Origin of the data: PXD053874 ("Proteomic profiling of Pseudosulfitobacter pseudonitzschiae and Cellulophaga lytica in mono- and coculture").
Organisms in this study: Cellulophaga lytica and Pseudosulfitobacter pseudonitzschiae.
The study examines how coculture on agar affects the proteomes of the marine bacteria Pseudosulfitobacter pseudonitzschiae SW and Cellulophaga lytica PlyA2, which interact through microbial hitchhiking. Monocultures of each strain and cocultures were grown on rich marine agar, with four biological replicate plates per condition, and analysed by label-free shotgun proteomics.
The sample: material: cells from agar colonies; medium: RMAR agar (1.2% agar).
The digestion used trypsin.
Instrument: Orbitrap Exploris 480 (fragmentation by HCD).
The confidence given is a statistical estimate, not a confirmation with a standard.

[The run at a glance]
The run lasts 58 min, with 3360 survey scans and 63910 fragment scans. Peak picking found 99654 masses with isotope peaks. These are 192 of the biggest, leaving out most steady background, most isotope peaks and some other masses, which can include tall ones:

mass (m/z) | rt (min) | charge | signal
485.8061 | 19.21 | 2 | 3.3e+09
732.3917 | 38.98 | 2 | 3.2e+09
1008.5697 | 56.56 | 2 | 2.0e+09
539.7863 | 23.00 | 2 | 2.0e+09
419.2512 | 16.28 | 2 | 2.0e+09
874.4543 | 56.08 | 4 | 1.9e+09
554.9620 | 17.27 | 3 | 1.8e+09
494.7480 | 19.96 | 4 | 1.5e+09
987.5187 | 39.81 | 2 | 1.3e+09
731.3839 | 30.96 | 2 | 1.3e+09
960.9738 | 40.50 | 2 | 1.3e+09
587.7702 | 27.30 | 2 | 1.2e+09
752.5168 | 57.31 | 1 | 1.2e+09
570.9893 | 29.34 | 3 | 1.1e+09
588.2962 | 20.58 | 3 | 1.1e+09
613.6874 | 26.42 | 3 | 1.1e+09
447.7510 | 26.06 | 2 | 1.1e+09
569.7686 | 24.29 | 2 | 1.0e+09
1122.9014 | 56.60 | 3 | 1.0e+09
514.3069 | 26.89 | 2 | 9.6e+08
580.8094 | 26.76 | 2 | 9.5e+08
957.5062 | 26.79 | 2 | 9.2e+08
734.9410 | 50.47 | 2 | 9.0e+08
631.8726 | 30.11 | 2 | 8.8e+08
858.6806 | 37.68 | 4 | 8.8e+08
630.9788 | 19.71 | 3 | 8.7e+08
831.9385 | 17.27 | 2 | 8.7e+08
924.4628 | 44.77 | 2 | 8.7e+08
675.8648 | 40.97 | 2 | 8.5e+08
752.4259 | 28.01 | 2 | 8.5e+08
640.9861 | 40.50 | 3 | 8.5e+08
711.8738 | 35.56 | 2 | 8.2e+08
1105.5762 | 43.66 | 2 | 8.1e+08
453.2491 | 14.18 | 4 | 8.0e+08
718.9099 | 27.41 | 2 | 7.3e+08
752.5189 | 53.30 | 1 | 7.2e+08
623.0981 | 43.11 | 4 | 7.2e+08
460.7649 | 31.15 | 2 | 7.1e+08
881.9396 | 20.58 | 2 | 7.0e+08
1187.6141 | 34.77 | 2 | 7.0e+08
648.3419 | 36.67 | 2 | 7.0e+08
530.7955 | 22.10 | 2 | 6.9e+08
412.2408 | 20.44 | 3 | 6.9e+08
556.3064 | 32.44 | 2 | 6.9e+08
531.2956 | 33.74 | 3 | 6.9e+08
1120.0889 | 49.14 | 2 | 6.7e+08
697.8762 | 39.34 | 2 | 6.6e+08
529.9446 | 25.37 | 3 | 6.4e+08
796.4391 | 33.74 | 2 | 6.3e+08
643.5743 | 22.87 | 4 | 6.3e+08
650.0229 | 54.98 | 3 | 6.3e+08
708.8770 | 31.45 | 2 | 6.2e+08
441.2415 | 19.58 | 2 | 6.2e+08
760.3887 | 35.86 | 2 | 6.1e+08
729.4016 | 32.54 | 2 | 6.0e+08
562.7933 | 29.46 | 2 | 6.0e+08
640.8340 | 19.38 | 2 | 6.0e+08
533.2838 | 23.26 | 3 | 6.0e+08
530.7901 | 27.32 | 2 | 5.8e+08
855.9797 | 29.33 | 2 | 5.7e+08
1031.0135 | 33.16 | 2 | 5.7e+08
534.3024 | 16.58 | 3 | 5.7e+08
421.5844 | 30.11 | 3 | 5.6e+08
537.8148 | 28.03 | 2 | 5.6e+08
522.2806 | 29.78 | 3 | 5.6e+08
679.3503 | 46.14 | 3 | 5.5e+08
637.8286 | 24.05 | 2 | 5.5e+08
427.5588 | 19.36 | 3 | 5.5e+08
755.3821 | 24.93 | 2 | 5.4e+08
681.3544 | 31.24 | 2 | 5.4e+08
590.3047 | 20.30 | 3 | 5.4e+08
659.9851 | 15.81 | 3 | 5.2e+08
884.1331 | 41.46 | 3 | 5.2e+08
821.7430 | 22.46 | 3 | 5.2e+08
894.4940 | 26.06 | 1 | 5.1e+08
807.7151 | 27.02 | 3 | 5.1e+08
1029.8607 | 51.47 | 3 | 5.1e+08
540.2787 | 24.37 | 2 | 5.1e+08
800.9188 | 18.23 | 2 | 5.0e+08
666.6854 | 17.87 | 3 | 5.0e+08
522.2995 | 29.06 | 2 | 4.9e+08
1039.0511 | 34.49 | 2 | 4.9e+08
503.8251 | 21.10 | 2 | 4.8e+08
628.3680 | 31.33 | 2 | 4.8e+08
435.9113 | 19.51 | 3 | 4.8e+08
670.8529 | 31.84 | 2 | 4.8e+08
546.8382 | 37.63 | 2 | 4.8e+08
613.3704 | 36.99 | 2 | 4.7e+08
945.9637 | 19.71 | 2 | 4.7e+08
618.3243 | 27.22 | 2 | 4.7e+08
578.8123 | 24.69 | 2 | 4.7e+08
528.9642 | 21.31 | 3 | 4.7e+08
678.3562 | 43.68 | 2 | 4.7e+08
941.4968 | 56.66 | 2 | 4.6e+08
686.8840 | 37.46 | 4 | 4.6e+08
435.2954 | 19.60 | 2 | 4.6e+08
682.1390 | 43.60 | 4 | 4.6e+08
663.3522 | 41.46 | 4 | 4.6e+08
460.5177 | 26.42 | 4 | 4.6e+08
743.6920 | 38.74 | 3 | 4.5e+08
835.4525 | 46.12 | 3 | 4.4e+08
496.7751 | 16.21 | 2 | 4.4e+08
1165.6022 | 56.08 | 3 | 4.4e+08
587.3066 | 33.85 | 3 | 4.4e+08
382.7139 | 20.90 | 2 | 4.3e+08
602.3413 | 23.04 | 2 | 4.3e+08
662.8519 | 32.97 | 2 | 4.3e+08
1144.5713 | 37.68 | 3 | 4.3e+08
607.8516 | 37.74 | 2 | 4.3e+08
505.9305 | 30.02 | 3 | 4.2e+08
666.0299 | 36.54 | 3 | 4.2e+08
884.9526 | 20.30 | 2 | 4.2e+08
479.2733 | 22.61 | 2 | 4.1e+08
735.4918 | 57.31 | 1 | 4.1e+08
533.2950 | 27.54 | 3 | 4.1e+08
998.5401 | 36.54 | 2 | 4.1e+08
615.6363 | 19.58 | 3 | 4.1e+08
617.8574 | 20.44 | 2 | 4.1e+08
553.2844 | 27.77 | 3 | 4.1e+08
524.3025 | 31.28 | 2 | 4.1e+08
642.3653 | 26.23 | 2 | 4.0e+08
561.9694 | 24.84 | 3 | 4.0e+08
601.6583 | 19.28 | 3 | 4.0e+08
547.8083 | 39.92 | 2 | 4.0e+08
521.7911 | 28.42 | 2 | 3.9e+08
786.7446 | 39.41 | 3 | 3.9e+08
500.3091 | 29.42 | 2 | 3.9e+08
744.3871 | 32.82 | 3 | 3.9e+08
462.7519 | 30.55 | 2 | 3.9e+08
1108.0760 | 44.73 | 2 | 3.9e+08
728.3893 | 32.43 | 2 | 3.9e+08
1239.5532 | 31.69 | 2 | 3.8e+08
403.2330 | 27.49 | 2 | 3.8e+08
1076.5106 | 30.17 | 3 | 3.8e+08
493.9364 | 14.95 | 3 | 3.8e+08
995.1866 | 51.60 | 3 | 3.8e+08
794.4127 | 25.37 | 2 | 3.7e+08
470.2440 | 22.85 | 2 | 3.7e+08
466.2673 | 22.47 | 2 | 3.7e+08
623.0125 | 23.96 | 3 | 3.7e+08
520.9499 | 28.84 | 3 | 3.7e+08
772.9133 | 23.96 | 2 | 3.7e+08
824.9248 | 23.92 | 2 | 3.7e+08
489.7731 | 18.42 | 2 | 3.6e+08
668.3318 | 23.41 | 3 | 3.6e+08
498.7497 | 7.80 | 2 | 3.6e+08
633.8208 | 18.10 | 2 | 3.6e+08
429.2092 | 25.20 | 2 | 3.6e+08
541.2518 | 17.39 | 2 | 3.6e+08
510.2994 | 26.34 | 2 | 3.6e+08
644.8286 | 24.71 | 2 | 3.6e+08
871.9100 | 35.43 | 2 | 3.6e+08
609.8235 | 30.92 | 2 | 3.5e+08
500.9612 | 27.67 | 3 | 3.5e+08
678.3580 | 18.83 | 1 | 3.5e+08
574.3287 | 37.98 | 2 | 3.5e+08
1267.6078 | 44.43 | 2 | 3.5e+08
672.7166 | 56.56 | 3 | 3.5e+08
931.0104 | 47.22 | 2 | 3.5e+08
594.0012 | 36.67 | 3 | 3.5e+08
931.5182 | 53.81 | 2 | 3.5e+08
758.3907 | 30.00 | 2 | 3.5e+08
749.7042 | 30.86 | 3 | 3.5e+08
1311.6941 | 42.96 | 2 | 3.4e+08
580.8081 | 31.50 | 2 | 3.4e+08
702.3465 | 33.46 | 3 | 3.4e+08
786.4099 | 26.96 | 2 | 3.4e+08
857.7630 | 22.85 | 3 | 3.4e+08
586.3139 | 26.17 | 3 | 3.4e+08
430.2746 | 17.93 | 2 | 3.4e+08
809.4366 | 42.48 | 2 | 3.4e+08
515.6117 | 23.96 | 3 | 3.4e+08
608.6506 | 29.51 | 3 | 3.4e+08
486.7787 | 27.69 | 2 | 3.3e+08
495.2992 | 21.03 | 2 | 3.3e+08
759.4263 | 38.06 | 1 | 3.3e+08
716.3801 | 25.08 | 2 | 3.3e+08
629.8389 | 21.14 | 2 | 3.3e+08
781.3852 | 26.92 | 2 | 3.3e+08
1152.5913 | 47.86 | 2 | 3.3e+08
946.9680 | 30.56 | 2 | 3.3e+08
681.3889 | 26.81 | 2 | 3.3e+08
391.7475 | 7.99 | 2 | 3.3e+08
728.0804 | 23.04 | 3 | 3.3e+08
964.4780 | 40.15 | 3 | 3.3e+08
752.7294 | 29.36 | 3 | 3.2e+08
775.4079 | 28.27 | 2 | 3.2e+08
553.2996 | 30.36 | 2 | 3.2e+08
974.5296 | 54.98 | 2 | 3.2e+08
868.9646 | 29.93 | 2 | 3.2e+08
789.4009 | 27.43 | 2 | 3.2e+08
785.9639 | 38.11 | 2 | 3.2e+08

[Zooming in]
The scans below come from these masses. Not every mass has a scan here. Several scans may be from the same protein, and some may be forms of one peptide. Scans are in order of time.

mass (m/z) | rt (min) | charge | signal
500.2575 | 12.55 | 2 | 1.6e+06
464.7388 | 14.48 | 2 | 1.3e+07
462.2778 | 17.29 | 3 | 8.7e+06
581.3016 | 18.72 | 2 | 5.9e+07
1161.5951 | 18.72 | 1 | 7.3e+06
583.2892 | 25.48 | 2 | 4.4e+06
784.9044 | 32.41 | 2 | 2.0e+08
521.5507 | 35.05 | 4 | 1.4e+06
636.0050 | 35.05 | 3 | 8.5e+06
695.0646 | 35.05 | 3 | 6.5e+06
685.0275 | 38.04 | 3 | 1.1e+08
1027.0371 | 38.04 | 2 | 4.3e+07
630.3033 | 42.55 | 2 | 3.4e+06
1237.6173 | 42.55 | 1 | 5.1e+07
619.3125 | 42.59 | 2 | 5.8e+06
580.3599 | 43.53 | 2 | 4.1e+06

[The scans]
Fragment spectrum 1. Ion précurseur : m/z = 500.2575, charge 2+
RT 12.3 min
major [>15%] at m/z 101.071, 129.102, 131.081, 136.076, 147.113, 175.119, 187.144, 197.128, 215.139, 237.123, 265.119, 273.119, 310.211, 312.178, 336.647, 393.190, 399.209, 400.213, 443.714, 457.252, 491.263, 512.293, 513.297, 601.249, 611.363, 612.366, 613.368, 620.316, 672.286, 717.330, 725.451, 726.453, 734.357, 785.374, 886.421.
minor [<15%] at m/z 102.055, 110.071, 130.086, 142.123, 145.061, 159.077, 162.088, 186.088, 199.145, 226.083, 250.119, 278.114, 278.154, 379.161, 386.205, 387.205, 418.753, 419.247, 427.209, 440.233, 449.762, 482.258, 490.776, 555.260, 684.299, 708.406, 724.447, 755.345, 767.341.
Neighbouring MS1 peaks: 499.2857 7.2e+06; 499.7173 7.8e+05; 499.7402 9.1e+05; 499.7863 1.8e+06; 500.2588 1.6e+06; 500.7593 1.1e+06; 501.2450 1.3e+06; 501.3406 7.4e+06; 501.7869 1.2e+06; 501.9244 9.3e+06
Proposed peptide: LTLAC[+71.0371]DHR
Probability: 0.90
Annotation:
  110.071 immonium H
  175.119 y1
  187.144 a2
  197.128 b2-H2O
  215.139 b2
  310.211 b3-H2O
  312.178 y2
  336.647 y5++
  393.190 y6++
  427.209 y3
  443.714 y7++
  601.249 y4
  672.286 y5
  785.374 y6
  886.421 y7
Probable co-eluting peptide: SGQLVLSHR, 2+, precursor 498.78. Ions: b2 145.061, b3 273.119, b4 386.205, y3 399.209, y4 512.293, y5 611.363, y6 724.447

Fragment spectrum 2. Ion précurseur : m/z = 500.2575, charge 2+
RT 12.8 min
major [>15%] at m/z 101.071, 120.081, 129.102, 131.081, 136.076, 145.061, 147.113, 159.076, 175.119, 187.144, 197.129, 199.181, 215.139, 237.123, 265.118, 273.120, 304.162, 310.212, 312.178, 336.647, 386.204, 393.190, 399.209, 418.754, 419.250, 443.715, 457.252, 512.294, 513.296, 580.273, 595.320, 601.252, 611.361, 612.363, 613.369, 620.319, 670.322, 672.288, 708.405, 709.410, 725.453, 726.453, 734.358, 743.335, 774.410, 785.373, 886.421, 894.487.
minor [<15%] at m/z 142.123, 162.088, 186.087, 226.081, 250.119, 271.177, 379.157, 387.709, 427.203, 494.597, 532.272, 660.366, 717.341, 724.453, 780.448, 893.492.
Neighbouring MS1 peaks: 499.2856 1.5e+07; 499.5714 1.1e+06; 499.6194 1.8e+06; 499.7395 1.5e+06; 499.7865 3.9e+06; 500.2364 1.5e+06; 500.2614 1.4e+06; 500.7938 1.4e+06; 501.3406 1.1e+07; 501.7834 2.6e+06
Same precursor as scan 1 and at about the same time. Shared peaks include that scan's y3, y4, y5, y5++, y6, y6++, y7 and y7++.
Proposed peptide: LTLAC[+71.0371]DHR
Probability: 0.90
Annotation:
  175.119 y1
  187.144 a2
  197.129 b2-H2O
  215.139 b2
  310.212 b3-H2O
  312.178 y2
  336.647 y5++
  393.190 y6++
  427.203 y3
  443.715 y7++
  601.252 y4
  670.322 b6-H2O
  672.288 y5
  785.373 y6
  886.421 y7
Probable co-eluting peptide: SGQLVLSHR, 2+, precursor 498.78. Ions: b2 145.061, b3 273.120, b4 386.204, y3 399.209, y4 512.294, y5 611.361

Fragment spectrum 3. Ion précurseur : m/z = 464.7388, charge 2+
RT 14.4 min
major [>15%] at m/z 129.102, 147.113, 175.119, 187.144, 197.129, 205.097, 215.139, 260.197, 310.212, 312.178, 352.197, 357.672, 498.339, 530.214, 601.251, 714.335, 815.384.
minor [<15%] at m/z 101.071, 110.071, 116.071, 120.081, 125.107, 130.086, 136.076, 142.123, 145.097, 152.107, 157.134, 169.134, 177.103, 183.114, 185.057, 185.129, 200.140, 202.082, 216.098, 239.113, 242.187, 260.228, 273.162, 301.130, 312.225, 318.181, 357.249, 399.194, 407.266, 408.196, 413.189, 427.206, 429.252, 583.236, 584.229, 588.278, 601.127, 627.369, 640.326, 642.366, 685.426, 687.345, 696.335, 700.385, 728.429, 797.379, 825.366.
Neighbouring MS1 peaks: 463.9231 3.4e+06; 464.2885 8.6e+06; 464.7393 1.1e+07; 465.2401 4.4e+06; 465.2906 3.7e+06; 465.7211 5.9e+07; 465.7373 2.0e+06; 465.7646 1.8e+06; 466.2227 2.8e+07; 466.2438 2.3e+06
Against scan 1, this peptide measures about 71.04 Da lighter. The peaks in common include scan 1's b2, y1, y2 and y3. Shifted by that mass, divided by the ion's charge: that scan's y4 to 530.214, y5 to 601.251, y5++ to 301.130, y6 to 714.335, y6++ to 357.672.
Proposed peptide: LTLACDHR
Probability: 0.90
Annotation:
  110.071 immonium H
  157.134 internal LA-CO
  175.119 y1
  185.129 internal LA
  187.144 a2
  197.129 b2-H2O
  215.139 b2
  301.130 y5++
  310.212 b3-H2O
  312.178 y2
  357.672 y6++
  399.194 y7-H2O++
  408.196 y7++
  427.206 y3
  530.214 y4
  583.236 y5-H2O
  584.229 y5-NH3
  601.251 y5
  714.335 y6
  797.379 y7-H2O
  815.384 y7

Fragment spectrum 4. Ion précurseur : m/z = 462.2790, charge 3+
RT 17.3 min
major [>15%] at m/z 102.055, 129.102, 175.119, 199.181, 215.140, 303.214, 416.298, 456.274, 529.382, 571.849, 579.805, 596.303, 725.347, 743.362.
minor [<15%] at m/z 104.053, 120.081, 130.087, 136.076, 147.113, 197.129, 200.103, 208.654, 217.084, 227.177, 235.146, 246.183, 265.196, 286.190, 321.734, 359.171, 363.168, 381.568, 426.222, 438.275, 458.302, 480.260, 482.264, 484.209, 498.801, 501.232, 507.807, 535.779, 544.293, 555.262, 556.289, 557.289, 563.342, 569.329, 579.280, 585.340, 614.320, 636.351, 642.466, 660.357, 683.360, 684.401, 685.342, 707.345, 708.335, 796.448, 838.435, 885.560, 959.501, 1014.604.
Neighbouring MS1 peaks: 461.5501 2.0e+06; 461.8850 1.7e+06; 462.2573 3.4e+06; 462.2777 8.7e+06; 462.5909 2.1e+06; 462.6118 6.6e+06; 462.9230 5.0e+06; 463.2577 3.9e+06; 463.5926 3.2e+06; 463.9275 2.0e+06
Proposed peptide: EIKENEILIKR
Probability: 0.99
Annotation:
  102.055 a1
  175.119 y1
  199.181 internal IL-CO
  208.654 y3++
  215.140 a2
  227.177 internal IL
  265.196 y4++
  286.190 y2-NH3
  303.214 y2
  321.734 y5++
  381.568 y9+++
  416.298 y3
  456.274 parent-H2O+++
  482.264 b4-H2O
  498.801 y8-H2O++
  501.232 internal KENE
  507.807 y8++
  529.382 y4
  563.342 y9-NH3++
  571.849 y9++
  596.303 b5-H2O
  614.320 b5
  642.466 y5
  725.347 b6-H2O
  743.362 b6
  838.435 b7-H2O
  885.560 y7
  1014.604 y8

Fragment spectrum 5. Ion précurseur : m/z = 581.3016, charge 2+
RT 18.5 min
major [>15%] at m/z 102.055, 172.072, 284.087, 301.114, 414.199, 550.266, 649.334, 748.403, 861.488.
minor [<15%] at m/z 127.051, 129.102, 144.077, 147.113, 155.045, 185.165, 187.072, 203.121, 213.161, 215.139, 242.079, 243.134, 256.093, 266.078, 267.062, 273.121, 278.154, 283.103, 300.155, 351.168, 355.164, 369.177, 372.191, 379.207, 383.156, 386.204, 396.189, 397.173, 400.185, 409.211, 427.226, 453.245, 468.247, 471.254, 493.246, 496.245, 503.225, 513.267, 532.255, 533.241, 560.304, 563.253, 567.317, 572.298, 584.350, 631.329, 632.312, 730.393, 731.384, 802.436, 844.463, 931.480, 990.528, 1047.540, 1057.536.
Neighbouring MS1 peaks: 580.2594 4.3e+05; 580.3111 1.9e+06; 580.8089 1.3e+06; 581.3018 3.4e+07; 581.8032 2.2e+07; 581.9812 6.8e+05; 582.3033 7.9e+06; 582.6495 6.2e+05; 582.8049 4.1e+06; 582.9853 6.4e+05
Proposed peptide: NGEIVVGNTMK
Probability: 0.99
Annotation:
  102.055 immonium E
  129.102 y1-H2O
  144.077 a2
  147.113 y1
  155.045 b2-NH3
  172.072 b2
  185.165 internal IV-CO
  187.072 internal GE
  213.161 internal IV
  215.139 internal EI-CO
  243.134 internal EI
  273.121 a3
  278.154 y2
  283.103 b3-H2O
  284.087 b3-NH3
  300.155 internal GEI
  301.114 b3
  372.191 internal VGNT
  386.204 a4
  396.189 b4-H2O
  397.173 b4-NH3
  414.199 b4
  493.246 y4
  496.245 b5-NH3
  513.267 b5
  532.255 y5-H2O
  533.241 y5-NH3
  550.266 y5
  572.298 parent-H2O++
  631.329 y6-H2O
  632.312 y6-NH3
  649.334 y6
  730.393 y7-H2O
  748.403 y7
  844.463 y8-NH3
  861.488 y8
  990.528 y9

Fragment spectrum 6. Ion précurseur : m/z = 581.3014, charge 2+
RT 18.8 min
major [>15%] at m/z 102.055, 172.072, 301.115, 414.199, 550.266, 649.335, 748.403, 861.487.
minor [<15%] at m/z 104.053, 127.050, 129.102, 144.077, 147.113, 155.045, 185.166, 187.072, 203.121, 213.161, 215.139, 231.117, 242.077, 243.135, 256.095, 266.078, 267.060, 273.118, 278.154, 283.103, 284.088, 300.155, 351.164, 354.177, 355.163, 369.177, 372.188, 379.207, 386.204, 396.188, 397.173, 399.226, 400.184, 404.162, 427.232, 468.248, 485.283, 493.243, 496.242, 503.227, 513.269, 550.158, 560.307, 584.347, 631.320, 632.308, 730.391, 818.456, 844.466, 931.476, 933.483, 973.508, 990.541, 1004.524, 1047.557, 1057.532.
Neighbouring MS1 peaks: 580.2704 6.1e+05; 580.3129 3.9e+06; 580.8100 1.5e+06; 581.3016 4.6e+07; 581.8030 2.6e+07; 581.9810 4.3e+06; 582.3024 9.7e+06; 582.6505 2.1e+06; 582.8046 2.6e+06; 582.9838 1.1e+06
The same precursor as scan 5 and at about the same time. The peaks in common include scan 5's b5, y1, y2, y4, y5, y6, y7 and y8.
Proposed peptide: NGEIVVGNTMK
Probability: 0.99
Annotation:
  102.055 immonium E
  104.053 immonium M
  129.102 y1-H2O
  144.077 a2
  147.113 y1
  155.045 b2-NH3
  172.072 b2
  185.166 internal IV-CO
  187.072 internal GE
  213.161 internal IV
  215.139 internal EI-CO
  243.135 internal EI
  273.118 a3
  278.154 y2
  283.103 b3-H2O
  284.088 b3-NH3
  300.155 internal GEI
  301.115 b3
  372.188 internal VGNT
  386.204 a4
  396.188 b4-H2O
  397.173 b4-NH3
  399.226 internal GEIV
  404.162 internal GNTM
  414.199 b4
  493.243 y4
  496.242 b5-NH3
  513.269 b5
  550.266 y5
  631.320 y6-H2O
  632.308 y6-NH3
  649.335 y6
  730.391 y7-H2O
  748.403 y7
  844.466 y8-NH3
  861.487 y8
  973.508 y9-NH3
  1047.557 y10

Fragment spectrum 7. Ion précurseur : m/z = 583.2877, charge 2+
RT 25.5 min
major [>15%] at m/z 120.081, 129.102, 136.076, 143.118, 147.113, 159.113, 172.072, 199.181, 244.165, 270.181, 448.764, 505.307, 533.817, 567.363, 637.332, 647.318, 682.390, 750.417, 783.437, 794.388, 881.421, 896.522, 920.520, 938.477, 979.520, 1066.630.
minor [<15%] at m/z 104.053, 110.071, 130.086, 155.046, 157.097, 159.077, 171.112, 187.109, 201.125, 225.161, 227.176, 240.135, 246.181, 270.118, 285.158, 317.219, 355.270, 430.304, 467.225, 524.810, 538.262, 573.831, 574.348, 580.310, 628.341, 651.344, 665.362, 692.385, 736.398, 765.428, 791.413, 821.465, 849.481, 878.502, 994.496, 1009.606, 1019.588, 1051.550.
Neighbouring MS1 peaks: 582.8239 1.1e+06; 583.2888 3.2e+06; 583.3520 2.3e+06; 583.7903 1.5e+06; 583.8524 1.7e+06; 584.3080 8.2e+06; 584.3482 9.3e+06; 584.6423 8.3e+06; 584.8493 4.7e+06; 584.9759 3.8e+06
Proposed peptide: GNISFSANMPK
Probability: 0.99
Annotation:
  104.053 immonium M
  120.081 immonium F
  129.102 y1-H2O
  130.086 y1-NH3
  147.113 y1
  155.046 b2-NH3
  172.072 b2
  244.165 y2
  285.158 b3
  647.318 y6
  794.388 y7
  881.421 y8
  994.496 y9
Probable co-eluting peptide: VGLLTDHIAVK, 2+, precursor 583.35. Ions: b2 157.097, y2 246.181, b3 270.181, y3 317.219, y4 430.304, y5 567.363, y6 682.390, b7 736.398, y7 783.437, b8 849.481, y8 896.522, b9 920.520, y9 1009.606, b10 1019.588, y10 1066.630

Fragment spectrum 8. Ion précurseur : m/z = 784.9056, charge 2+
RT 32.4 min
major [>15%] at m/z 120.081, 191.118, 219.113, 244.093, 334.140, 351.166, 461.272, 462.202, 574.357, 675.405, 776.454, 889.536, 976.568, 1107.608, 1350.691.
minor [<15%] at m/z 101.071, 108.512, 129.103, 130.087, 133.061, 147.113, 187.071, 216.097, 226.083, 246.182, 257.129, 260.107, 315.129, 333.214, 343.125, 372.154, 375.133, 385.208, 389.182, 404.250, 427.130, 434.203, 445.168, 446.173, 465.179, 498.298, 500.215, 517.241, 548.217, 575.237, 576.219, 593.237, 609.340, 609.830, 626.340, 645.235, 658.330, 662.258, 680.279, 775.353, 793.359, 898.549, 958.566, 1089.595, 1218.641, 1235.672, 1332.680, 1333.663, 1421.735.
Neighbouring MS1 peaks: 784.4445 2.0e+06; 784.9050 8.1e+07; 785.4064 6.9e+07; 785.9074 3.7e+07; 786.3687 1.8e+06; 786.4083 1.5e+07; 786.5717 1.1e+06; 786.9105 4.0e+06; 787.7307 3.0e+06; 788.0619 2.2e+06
Proposed peptide: FADQMSLTTIGASVK
Probability: 0.99
Annotation:
  101.071 immonium Q
  120.081 immonium F
  129.103 y1-H2O
  130.087 y1-NH3
  147.113 y1
  187.071 internal AD
  191.118 a2
  216.097 internal GAS
  219.113 b2
  244.093 internal DQ
  246.182 y2
  260.107 internal QM
  315.129 internal ADQ
  333.214 y3
  334.140 b3
  375.133 internal DQM
  404.250 y4
  434.203 a4
  445.168 b4-NH3
  446.173 internal ADQM
  461.272 y5
  462.202 b4
  574.357 y6
  576.219 b5-NH3
  593.237 b5
  609.830 y12-NH3++
  662.258 b6-H2O
  675.405 y7
  680.279 b6
  775.353 b7-H2O
  776.454 y8
  793.359 b7
  889.536 y9
  958.566 y10-H2O
  976.568 y10
  1089.595 y11-H2O
  1107.608 y11
  1218.641 y12-NH3
  1235.672 y12
  1332.680 y13-H2O
  1333.663 y13-NH3
  1350.691 y13
  1421.735 y14

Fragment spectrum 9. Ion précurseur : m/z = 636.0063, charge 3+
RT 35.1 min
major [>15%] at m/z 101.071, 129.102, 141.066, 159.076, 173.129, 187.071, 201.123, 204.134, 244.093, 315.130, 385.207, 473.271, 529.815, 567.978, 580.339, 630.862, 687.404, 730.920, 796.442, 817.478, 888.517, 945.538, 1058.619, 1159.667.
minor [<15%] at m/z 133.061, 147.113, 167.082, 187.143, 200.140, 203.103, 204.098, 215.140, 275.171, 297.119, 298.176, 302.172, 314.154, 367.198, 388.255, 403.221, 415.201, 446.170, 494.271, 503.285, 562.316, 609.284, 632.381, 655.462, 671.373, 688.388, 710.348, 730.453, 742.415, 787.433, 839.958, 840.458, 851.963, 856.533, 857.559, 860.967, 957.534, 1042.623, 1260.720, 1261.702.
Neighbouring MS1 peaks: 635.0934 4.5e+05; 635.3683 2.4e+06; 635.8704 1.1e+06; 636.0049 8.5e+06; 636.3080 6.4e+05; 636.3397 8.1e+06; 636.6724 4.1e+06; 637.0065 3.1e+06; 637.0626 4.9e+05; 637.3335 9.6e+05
Proposed peptide: ADQMSLTTIGASVKDLAGK
Probability: 0.99
Annotation:
  101.071 immonium Q
  129.102 y1-H2O
  147.113 y1
  159.076 a2
  173.129 internal SL-CO
  187.071 b2
  187.143 internal LT-CO
  201.123 internal SL
  203.103 internal TT
  204.134 y2
  215.140 internal LT
  244.093 internal DQ
  275.171 y3
  297.119 b3-H2O
  302.172 internal SLT
  315.130 b3
  388.255 y4
  403.221 internal SLTT
  446.170 b4
  473.271 y10++
  503.285 y5
  529.815 y11++
  580.339 y12++
  630.862 y13++
  687.404 y14++
  730.453 y7
  730.920 y15++
  787.433 y16-H2O++
  796.442 y16++
  817.478 y8
  851.963 y17-NH3++
  888.517 y9
  945.538 y10
  1058.619 y11
  1159.667 y12
  1260.720 y13

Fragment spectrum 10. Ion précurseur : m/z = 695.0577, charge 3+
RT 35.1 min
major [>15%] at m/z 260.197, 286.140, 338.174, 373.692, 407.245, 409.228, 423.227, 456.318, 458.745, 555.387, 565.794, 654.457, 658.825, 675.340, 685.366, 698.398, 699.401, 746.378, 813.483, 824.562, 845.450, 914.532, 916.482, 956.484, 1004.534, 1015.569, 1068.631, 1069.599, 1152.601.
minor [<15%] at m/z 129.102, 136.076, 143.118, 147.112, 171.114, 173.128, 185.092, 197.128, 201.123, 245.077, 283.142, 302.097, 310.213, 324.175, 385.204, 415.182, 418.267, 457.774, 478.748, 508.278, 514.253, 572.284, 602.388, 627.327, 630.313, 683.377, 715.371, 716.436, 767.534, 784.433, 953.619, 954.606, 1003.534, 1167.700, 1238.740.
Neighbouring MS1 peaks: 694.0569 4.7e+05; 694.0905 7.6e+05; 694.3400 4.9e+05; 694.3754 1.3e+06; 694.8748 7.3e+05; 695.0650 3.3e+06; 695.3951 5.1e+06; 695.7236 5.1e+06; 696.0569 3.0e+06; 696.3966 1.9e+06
Proposed peptide: HIHMGVAVAVDEGLVVPVLK
Probability: 0.90
Annotation:
  129.102 y1-H2O
  143.118 internal VA-CO
  147.112 y1
  171.114 internal VA
  197.128 internal VP
  245.077 internal DE
  260.197 y2
  286.140 internal AVD
  302.097 internal DEG
  310.213 internal PVL
  338.174 b6++
  373.692 b7++
  415.182 internal AVDE
  423.227 b8++
  456.318 y4
  458.745 b9++
  508.278 b10++
  555.387 y5
  565.794 b11++
  630.313 b12++
  654.457 y6
  658.825 b13++
  675.340 b6
  715.371 b14++
  746.378 b7
  767.534 y7
  824.562 y8
  845.450 b8
  916.482 b9
  1068.631 y10
  1167.700 y11
  1238.740 y12

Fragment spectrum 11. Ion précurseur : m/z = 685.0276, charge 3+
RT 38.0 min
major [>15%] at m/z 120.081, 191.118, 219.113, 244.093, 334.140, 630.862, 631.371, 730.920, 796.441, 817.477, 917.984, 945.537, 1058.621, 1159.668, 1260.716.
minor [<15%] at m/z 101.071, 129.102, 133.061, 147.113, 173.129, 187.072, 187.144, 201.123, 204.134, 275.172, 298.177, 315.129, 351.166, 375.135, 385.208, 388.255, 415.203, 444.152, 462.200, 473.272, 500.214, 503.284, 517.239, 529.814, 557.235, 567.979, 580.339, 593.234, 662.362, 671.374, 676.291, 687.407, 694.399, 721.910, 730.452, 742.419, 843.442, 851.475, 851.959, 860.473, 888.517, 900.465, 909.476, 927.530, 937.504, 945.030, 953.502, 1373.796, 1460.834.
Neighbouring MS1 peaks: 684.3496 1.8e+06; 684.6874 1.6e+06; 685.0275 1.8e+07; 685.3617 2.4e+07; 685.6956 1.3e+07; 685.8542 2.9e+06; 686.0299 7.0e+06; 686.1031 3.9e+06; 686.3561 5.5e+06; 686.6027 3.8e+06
Relative to scan 9, the neutral mass is about 147.06 Da heavier. Recurring here: that scan's y11++, y12, y12++, y13, y13++, y14++, y15++ and y16++. Shifted by that mass: scan 9's b2 to 334.140 (b3 here), b3 to 462.200 (b4 here), b4 to 593.234 (b5 here).
Proposed peptide: FADQMSLTTIGASVKDLAGK
Probability: 0.99
Annotation:
  101.071 immonium Q
  120.081 immonium F
  129.102 y1-H2O
  147.113 y1
  173.129 internal SL-CO
  187.072 internal AD
  191.118 a2
  201.123 internal SL
  204.134 y2
  219.113 b2
  244.093 internal DQ
  275.172 y3
  315.129 internal ADQ
  334.140 b3
  375.135 internal DQM
  388.255 y4
  462.200 b4
  473.272 y10++
  503.284 y5
  529.814 y11++
  580.339 y12++
  593.234 b5
  630.862 y13++
  687.407 y14++
  721.910 y15-H2O++
  730.452 y7
  730.920 y15++
  796.441 y16++
  817.477 y8
  851.959 y17-NH3++
  860.473 y17++
  888.517 y9
  909.476 y18-NH3++
  917.984 y18++
  927.530 y10-H2O
  945.537 y10
  953.502 y19++
  1058.621 y11
  1159.668 y12
  1260.716 y13
  1373.796 y14
  1460.834 y15

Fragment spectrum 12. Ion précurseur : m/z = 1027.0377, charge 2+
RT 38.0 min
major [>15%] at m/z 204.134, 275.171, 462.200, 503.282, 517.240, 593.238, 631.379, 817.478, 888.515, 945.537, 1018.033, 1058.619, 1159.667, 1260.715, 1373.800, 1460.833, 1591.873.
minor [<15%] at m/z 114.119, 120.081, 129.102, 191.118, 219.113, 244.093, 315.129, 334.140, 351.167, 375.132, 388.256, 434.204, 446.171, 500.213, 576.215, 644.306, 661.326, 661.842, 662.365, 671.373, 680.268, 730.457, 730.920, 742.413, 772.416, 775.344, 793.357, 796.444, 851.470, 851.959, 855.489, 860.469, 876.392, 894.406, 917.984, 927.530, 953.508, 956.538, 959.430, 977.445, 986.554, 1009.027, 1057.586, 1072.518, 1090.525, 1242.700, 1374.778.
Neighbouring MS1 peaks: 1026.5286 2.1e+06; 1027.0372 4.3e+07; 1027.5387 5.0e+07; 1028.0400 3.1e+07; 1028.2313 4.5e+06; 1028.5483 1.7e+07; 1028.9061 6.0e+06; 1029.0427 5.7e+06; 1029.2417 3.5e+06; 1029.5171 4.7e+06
Same neutral mass as scan 11, in a different charge state and at about the same time. The peaks in common include scan 11's y13, y14, y15, y15++, y16++, y17++, y18++ and y19++.
Proposed peptide: FADQMSLTTIGASVKDLAGK
Probability: 0.99
Annotation:
  120.081 immonium F
  129.102 y1-H2O
  191.118 a2
  204.134 y2
  219.113 b2
  244.093 internal DQ
  275.171 y3
  315.129 internal ADQ
  334.140 b3
  375.132 internal DQM
  388.256 y4
  434.204 a4
  446.171 internal ADQM
  462.200 b4
  503.282 y5
  576.215 b5-NH3
  593.238 b5
  631.379 y6
  680.268 b6
  730.920 y15++
  775.344 b7-H2O
  793.357 b7
  796.444 y16++
  817.478 y8
  851.470 y17-H2O++
  851.959 y17-NH3++
  860.469 y17++
  876.392 b8-H2O
  888.515 y9
  894.406 b8
  917.984 y18++
  927.530 y10-H2O
  945.537 y10
  953.508 y19++
  977.445 b9-H2O
  1018.033 parent-H2O++
  1058.619 y11
  1090.525 b10-H2O
  1159.667 y12
  1242.700 y13-H2O
  1260.715 y13
  1373.800 y14
  1460.833 y15
  1591.873 y16

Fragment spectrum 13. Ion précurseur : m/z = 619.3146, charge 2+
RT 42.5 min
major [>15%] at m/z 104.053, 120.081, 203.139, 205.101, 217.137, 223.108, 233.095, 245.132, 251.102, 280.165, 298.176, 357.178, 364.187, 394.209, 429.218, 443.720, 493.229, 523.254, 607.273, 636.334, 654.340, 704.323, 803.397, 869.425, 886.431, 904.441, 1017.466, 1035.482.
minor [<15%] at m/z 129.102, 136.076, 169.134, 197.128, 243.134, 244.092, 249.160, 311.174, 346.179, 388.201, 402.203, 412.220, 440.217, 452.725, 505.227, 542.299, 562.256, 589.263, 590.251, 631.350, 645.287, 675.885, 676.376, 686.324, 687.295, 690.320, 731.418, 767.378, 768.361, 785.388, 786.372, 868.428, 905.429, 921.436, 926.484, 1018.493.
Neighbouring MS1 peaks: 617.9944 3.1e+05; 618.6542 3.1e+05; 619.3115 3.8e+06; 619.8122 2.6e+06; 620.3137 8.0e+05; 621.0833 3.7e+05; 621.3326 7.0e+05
Proposed peptide: SYIENPVTMLA
Probability: 0.99
Annotation:
  104.053 immonium M
  136.076 immonium Y
  169.134 internal PV-CO
  197.128 internal PV
  203.139 y2
  217.137 internal ML-CO
  223.108 a2
  233.095 b2-H2O
  243.134 internal IE
  244.092 internal EN
  245.132 internal ML
  251.102 b2
  280.165 internal PVT-H2O
  298.176 internal PVT
  311.174 internal NPV
  346.179 b3-H2O
  357.178 internal IEN
  364.187 b3
  412.220 internal NPVT
  429.218 internal PVTM
  440.217 internal ENPV
  493.229 b4
  542.299 internal PVTML
  589.263 b5-H2O
  590.251 b5-NH3
  607.273 b5
  631.350 y6
  687.295 b6-NH3
  704.323 b6
  785.388 b7-H2O
  786.372 b7-NH3
  803.397 b7
  886.431 b8-H2O
  904.441 b8
  1017.466 b9-H2O
  1035.482 b9

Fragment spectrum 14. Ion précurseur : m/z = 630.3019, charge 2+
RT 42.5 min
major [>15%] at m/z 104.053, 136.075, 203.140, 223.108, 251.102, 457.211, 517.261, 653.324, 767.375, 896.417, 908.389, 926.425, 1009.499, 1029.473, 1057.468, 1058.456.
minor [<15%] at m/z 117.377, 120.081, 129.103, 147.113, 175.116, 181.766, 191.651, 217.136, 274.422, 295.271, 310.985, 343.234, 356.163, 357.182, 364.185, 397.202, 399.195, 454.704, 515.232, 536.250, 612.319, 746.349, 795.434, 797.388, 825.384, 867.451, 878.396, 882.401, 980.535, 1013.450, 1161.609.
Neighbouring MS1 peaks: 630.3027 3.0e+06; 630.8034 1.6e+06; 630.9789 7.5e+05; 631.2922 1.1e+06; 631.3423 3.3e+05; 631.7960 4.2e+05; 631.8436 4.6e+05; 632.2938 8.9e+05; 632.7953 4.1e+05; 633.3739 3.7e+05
Proposed peptide: no peptide assigned

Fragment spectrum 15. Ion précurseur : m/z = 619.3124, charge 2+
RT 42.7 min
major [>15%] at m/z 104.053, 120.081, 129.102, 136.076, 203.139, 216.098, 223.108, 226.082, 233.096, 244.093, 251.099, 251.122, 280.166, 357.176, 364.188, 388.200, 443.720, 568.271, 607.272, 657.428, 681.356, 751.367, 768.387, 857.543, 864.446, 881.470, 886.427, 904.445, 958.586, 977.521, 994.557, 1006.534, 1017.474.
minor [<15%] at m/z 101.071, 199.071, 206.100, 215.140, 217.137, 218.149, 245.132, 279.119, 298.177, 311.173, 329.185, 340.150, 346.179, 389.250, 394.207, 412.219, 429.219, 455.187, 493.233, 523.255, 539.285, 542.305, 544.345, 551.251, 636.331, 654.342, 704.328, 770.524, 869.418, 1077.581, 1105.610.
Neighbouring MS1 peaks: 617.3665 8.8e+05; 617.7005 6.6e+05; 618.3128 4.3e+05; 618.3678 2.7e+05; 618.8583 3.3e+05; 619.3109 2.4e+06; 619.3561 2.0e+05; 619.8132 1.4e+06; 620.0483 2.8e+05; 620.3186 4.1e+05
The same precursor as scan 13 and at about the same time. Recurring here: scan 13's b3, b4, b5, b6, b8 and y2.
Proposed peptide: SYIENPVTMLA
Probability: 0.99
Annotation:
  104.053 immonium M
  136.076 immonium Y
  203.139 y2
  223.108 a2
  233.096 b2-H2O
  280.166 internal PVT-H2O
  298.177 internal PVT
  311.173 internal NPV
  346.179 b3-H2O
  357.176 internal IEN
  364.188 b3
  412.219 internal NPVT
  429.219 internal PVTM
  493.233 b4
  542.305 internal PVTML
  607.272 b5
  704.328 b6
  886.427 b8-H2O
  904.445 b8
  1017.474 b9-H2O

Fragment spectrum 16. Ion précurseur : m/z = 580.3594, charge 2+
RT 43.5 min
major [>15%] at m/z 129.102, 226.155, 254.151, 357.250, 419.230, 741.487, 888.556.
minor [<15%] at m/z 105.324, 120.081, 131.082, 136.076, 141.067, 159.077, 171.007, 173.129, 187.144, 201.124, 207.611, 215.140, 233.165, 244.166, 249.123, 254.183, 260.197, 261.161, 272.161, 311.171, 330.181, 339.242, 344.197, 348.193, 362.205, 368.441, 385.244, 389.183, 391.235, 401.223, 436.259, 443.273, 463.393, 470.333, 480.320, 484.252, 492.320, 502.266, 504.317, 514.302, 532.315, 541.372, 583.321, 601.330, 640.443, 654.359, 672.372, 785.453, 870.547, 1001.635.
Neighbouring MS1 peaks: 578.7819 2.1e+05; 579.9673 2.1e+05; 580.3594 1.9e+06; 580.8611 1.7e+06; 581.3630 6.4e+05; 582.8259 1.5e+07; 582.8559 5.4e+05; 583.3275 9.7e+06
Proposed peptide: GTIFTVAIPKL
Probability: 0.99
Annotation:
  120.081 immonium F
  131.082 a2
  141.067 b2-H2O
  159.077 b2
  173.129 internal TV-CO
  187.144 internal TI-CO
  201.124 internal TV
  215.140 internal TI
  226.155 internal PK
  233.165 internal IF-CO
  244.166 a3
  249.123 internal FT
  254.151 b3-H2O
  260.197 y2
  261.161 internal IF
  272.161 b3
  330.181 internal FTV-H2O
  339.242 y3-H2O
  344.197 internal TIF-H2O
  348.193 internal FTV
  357.250 y3
  362.205 internal TIF
  385.244 internal TVAI
  391.235 a4
  401.223 b4-H2O
  419.230 b4
  470.333 y4
  492.320 y9-H2O++
  502.266 b5-H2O
  541.372 y5
  601.330 b6-H2O
  640.443 y6
  672.372 b7-H2O
  741.487 y7
  785.453 b8-H2O
  870.547 y8-H2O
  888.556 y8
  1001.635 y9

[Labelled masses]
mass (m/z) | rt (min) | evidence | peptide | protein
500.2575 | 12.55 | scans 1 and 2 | LTLAC[+71.0371]DHR | Dihydrolipoamide acetyltransferase component of pyruvate dehydrogenase complex (F0REB8)
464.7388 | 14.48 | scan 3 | LTLACDHR | Dihydrolipoamide acetyltransferase component of pyruvate dehydrogenase complex (F0REB8)
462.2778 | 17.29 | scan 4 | EIKENEILIKR | histidine kinase (F0RFN8)
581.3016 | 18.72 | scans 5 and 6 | NGEIVVGNTMK | Dihydrolipoamide acetyltransferase component of pyruvate dehydrogenase complex (F0REB8)
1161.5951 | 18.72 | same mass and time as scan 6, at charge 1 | NGEIVVGNTMK | Dihydrolipoamide acetyltransferase component of pyruvate dehydrogenase complex (F0REB8)
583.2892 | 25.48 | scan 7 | GNISFSANMPK | histidine kinase (F0RFN8)
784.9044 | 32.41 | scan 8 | FADQMSLTTIGASVK | Dihydrolipoamide acetyltransferase component of pyruvate dehydrogenase complex (F0REB8)
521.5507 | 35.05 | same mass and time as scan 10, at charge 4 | HIHMGVAVAVDEGLVVPVLK | Dihydrolipoamide acetyltransferase component of pyruvate dehydrogenase complex (F0REB8)
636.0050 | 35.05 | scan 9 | ADQMSLTTIGASVKDLAGK | Dihydrolipoamide acetyltransferase component of pyruvate dehydrogenase complex (F0REB8)
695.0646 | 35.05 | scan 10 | HIHMGVAVAVDEGLVVPVLK | Dihydrolipoamide acetyltransferase component of pyruvate dehydrogenase complex (F0REB8)
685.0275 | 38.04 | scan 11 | FADQMSLTTIGASVKDLAGK | Dihydrolipoamide acetyltransferase component of pyruvate dehydrogenase complex (F0REB8)
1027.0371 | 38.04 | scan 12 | FADQMSLTTIGASVKDLAGK | Dihydrolipoamide acetyltransferase component of pyruvate dehydrogenase complex (F0REB8)
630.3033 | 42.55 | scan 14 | unassigned | -
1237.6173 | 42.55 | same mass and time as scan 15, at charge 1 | SYIENPVTMLA | Dihydrolipoamide acetyltransferase component of pyruvate dehydrogenase complex (F0REB8)
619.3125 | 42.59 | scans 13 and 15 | SYIENPVTMLA | Dihydrolipoamide acetyltransferase component of pyruvate dehydrogenase complex (F0REB8)
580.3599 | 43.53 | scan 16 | GTIFTVAIPKL | histidine kinase (F0RFN8)

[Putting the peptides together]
- Scans 1, 2, 3, 5, 6, 8, 9, 10, 11, 12, 13 and 15: 7 peptides of Dihydrolipoamide acetyltransferase component of pyruvate dehydrogenase complex (Celly_2072, F0REB8). These scans cover residues 404-443, 497-515 and 531-541 of its 541 residues.
- Scans 4, 7 and 16: 3 peptides of histidine kinase (Celly_1158, F0RFN8). These scans cover residues 128-138 and 342-363 of its 363 residues.